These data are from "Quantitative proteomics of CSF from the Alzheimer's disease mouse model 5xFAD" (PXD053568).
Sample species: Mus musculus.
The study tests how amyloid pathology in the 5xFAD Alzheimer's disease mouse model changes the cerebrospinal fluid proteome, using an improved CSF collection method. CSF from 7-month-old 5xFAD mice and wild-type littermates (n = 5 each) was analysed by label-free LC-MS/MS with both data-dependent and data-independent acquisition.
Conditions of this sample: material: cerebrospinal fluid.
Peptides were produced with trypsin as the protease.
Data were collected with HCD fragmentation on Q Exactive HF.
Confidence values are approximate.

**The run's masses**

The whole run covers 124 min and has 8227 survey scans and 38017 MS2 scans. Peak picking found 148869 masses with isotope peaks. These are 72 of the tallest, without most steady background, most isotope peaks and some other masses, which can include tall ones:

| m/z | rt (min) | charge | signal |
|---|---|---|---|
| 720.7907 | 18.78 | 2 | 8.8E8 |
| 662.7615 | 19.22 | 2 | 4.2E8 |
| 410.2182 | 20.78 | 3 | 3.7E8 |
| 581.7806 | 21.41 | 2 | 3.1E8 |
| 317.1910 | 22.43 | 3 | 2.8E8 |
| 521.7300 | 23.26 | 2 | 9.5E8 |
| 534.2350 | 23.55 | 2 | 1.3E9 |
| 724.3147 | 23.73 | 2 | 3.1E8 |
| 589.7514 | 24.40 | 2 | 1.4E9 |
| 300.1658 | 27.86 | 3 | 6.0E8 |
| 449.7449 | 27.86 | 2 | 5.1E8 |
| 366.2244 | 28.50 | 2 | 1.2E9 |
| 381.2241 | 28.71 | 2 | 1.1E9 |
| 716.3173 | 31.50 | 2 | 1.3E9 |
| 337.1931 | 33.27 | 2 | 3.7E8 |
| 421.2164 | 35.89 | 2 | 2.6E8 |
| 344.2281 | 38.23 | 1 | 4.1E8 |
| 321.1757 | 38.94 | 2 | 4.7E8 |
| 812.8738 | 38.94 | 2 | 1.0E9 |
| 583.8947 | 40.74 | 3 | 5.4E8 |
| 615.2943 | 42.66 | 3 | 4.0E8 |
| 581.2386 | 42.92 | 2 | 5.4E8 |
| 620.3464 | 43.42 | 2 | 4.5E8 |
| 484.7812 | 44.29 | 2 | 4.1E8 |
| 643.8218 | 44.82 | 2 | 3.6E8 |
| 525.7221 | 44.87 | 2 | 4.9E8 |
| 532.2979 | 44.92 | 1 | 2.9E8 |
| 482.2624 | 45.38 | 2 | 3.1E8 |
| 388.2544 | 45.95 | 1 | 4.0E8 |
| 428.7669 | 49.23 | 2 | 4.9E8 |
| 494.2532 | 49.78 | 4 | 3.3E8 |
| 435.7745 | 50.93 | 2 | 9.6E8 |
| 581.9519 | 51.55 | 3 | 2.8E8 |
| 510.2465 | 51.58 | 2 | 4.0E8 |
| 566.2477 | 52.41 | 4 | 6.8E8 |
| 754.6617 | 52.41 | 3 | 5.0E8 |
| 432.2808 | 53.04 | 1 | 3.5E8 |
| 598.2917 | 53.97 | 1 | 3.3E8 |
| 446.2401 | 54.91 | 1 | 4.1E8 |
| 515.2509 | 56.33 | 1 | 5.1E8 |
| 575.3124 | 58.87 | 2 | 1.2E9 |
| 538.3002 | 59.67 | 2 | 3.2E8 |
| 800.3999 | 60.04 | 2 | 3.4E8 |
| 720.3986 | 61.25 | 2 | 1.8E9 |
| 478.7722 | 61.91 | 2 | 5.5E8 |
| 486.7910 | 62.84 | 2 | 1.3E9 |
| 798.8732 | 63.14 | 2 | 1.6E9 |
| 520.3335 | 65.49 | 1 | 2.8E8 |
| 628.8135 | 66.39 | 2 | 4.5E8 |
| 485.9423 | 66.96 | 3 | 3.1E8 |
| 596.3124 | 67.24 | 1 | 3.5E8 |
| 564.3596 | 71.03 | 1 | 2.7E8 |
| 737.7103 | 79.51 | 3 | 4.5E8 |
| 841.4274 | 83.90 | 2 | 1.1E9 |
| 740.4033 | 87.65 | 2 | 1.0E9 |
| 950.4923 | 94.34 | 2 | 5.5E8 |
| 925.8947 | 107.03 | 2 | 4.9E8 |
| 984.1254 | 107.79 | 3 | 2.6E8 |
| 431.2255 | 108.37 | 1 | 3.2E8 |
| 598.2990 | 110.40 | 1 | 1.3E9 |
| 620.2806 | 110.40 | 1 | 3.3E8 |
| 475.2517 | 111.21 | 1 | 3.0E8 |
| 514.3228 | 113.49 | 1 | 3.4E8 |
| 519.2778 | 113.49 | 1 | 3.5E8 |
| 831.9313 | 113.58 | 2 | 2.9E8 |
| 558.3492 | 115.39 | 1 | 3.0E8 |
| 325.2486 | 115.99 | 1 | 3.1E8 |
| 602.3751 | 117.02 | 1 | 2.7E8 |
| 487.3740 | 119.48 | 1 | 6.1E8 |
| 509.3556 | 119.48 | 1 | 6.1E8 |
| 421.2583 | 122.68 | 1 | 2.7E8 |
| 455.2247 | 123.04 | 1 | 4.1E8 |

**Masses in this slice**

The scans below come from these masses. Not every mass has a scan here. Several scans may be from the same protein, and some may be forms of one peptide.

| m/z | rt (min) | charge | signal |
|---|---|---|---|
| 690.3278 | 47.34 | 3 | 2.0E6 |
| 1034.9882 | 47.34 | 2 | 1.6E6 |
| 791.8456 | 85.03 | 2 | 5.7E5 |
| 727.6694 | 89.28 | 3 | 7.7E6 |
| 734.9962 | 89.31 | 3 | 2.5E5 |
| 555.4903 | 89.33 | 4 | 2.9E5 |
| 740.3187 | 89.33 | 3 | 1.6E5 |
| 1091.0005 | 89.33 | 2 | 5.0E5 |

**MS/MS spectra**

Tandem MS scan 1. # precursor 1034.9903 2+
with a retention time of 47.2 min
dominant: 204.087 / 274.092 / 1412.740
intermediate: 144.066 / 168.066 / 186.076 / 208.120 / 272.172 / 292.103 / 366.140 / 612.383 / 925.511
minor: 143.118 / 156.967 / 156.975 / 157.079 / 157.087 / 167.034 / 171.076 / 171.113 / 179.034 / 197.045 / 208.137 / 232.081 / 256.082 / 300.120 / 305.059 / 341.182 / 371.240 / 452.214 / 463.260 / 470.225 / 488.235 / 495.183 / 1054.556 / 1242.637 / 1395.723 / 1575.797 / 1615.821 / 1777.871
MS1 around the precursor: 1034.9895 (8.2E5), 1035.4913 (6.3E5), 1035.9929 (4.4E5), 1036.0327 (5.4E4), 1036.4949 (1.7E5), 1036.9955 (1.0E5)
Ranked matches: {"AVSTEPTDAAVVPR and O-linked sugar of composition HexNAc1Hex1NeuAc1 (+656.228 Da), position not fixed by the fragments": "probable, 90%"}
Protein: SPARC-like protein 1 (Sparcl1, P70663)
Fragment assignments: 143.118 [a2], 144.066 [ox HexNAc fragment], 168.066 [ox HexNAc-2H2O], 171.113 [b2], 186.076 [ox HexNAc-H2O], 204.087 [ox HexNAc], 272.172 [y2], 274.092 [ox NeuAc-H2O], 292.103 [ox NeuAc], 341.182 [b4-H2O], 366.140 [ox HexHexNAc], 371.240 [y3], 463.260 [y9²⁺], 470.225 [b5-H2O], 488.235 [b5], 612.383 [y6], 925.511 [y9], 1054.556 [y10], 1242.637 [y12], 1412.740 [Y0], 1615.821 [Y1]

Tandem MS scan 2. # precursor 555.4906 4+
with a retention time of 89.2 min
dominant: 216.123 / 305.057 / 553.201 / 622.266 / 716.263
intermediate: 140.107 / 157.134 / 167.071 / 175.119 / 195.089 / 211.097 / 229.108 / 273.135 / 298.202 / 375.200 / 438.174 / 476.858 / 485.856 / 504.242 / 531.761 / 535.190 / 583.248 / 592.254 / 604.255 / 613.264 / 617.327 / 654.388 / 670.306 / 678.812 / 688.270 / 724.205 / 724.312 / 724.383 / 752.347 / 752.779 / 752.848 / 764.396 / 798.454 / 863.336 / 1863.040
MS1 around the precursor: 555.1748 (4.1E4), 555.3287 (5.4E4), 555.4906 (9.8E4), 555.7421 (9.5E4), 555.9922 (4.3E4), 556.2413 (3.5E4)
Ranked matches: {"HGAGDDYFIPSQEFLEAER with a calcium ion in place of two protons (+37.947 Da) (unlocalised)": "probable, 90%"}
Protein: SPARC-like protein 1 (Sparcl1, P70663)
Fragment assignments: 175.119 [y1], 195.089 [b2], 375.200 [y3], 438.174 [b5], 504.242 [y4], 535.190 [b6-H2O], 553.201 [b6], 613.264 [y10-H2O²⁺], 617.327 [y5], 622.266 [y10²⁺], 670.306 [y11-NH3²⁺], 678.812 [y11²⁺], 688.270 [a7], 716.263 [b7], 752.347 [y12²⁺], 752.848 [y12²⁺ M+1], 764.396 [y6], 863.336 [b8]

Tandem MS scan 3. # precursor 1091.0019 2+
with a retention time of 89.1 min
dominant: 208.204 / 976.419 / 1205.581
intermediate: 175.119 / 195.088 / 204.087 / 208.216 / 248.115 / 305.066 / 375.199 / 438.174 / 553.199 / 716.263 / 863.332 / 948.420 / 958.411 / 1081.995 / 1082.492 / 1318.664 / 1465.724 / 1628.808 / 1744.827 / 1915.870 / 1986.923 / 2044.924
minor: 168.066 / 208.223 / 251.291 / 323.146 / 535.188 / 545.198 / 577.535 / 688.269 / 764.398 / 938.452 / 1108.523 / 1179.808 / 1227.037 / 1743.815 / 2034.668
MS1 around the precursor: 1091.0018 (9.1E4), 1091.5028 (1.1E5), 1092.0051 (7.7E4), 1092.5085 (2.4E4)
Compared with scan 2, this peptide measures about 37.94 Da lighter. The peaks in common include that scan's b2, b5, b6, b7, b8, y1, y3 and y6.
Ranked matches: {"HGAGDDYFIPSQEFLEAER": "secure, 99%"}
Protein: SPARC-like protein 1 (Sparcl1, P70663)
Fragment assignments: 175.119 [y1], 195.088 [b2], 248.115 [b3-H2O], 323.146 [b4], 375.199 [y3], 438.174 [b5], 535.188 [b6-H2O], 553.199 [b6], 688.269 [a7], 716.263 [b7], 764.398 [y6], 863.332 [b8], 948.420 [a9], 958.411 [b9-H2O], 976.419 [b9], 1081.995 [precursor-H2O²⁺], 1082.492 [precursor-NH3²⁺], 1108.523 [y9], 1205.581 [y10], 1318.664 [y11], 1465.724 [y12], 1628.808 [y13], 1743.815 [y14], 1915.870 [y16], 1986.923 [y17]

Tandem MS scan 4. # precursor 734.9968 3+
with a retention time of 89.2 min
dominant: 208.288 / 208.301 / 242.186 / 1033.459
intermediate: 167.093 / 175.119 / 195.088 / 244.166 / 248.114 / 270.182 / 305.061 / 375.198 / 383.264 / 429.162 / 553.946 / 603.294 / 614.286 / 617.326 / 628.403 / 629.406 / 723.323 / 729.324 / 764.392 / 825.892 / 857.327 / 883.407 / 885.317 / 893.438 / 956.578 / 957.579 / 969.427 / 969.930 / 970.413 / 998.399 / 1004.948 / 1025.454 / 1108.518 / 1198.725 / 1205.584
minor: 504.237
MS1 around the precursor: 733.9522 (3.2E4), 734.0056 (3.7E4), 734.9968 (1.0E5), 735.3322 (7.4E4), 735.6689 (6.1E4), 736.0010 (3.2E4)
Against scan 3, the neutral mass is about 21.98 Da heavier. Shared peaks include that scan's b2, y1, y3, y6, y9 and y10. Shifted by that mass: that scan's b8 to 885.317, b9 to 998.399.
Ranked matches: {"HGAGDDYFIPSQEFLEAER plus a sodium ion in place of a proton (+21.982 Da), site not determined": "probable, 90%"}
Protein: SPARC-like protein 1 (Sparcl1, P70663)
Fragment assignments: 167.093 [a2], 175.119 [y1], 195.088 [b2], 248.114 [b3-H2O], 375.198 [y3], 504.237 [y4], 603.294 [y10²⁺], 617.326 [y5], 729.324 [precursor-NH3³⁺], 764.392 [y6], 883.407 [y14²⁺], 885.317 [b8], 893.438 [y7], 969.427 [y16²⁺], 969.930 [y16²⁺ M+1], 998.399 [b9], 1004.948 [y17²⁺], 1033.459 [y18²⁺], 1108.518 [y9], 1205.584 [y10]

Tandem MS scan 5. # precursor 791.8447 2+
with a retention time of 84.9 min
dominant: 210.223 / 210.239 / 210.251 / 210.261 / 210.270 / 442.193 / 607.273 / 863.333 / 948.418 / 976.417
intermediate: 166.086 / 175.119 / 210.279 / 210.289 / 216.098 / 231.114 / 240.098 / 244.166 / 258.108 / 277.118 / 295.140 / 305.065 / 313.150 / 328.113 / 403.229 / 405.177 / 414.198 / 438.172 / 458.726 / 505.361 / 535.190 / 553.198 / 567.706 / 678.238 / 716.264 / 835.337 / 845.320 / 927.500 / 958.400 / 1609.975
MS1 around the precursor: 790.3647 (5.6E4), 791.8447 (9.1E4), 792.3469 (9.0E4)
Against scan 3, the neutral mass is about 598.31 Da lighter. Shared peaks include scan 3's b5, b6, b7, b8 and b9. Moved by the same mass: scan 3's y6 to 166.086 (y1 here), y10 to 607.273 (y5 here).
Ranked matches: {"HGAGDDYFIPSQEF": "probable, 90%"}
Protein: SPARC-like protein 1 (Sparcl1, P70663)
Fragment assignments: 166.086 [y1], 277.118 [y2-H2O], 295.140 [int. PSQ-H2O], 313.150 [int. PSQ], 405.177 [y3-H2O], 438.172 [b5], 442.193 [int. PSQE], 535.190 [b6-H2O], 553.198 [b6], 607.273 [y5], 716.264 [b7], 835.337 [a8], 845.320 [b8-H2O], 863.333 [b8], 948.418 [a9], 958.400 [b9-H2O], 976.417 [b9]

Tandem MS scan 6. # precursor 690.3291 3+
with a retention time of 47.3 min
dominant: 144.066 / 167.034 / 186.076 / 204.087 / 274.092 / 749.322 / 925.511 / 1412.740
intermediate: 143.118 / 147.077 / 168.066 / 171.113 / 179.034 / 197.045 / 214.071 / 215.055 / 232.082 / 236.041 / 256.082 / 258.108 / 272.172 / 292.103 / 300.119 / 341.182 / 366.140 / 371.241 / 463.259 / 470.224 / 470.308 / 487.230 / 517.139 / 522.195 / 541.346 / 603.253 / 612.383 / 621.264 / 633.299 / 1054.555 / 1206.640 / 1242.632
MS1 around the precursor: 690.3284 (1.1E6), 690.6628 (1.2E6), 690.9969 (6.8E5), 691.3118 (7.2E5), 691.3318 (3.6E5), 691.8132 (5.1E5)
Ranked matches: {"AVSTEPTDAAVVPR + O-linked sugar of composition HexNAc1Hex1NeuAc1 (+656.228 Da) (site open)": "probable, 90%"}
Protein: SPARC-like protein 1 (Sparcl1, P70663)
Fragment assignments: 143.118 [a2], 144.066 [ox HexNAc fragment], 168.066 [ox HexNAc-2H2O], 171.113 [b2], 186.076 [ox HexNAc-H2O], 204.087 [ox HexNAc], 258.108 [int. DAA], 272.172 [y2], 274.092 [ox NeuAc-H2O], 292.103 [ox NeuAc], 341.182 [b4-H2O], 366.140 [ox HexHexNAc], 371.241 [y3], 463.259 [y9²⁺], 470.224 [b5-H2O], 470.308 [y4], 541.346 [y5], 612.383 [y6], 925.511 [y9], 1054.555 [y10], 1242.632 [y12], 1412.740 [Y0]

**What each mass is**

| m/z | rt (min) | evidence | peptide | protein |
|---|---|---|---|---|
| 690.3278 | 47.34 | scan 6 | AVSTEPTDAAVVPR and O-linked sugar of composition HexNAc1Hex1NeuAc1 (+656.228 Da), position not fixed by the fragments | Sparcl1 |
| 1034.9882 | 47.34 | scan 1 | AVSTEPTDAAVVPR and O-linked sugar of composition HexNAc1Hex1NeuAc1 (+656.228 Da), position not fixed by the fragments | Sparcl1 |
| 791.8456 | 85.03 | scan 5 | HGAGDDYFIPSQEF | Sparcl1 |
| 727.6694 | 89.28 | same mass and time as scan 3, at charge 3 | HGAGDDYFIPSQEFLEAER | Sparcl1 |
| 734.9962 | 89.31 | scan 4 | HGAGDDYFIPSQEFLEAER + a sodium ion in place of a proton (+21.982 Da) (site open) | Sparcl1 |
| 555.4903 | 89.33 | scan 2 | HGAGDDYFIPSQEFLEAER, carrying a calcium ion in place of two protons (+37.947 Da) at an undetermined site | Sparcl1 |
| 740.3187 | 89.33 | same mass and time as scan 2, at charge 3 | HGAGDDYFIPSQEFLEAER, carrying a calcium ion in place of two protons (+37.947 Da) at an undetermined site | Sparcl1 |
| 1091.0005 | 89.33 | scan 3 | HGAGDDYFIPSQEFLEAER | Sparcl1 |

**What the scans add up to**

- Scans 1, 2, 3, 4, 5 and 6: 3 peptides of SPARC-like protein 1 (Sparcl1, P70663). These scans cover residues 314-327 and 343-361 of its 650 residues.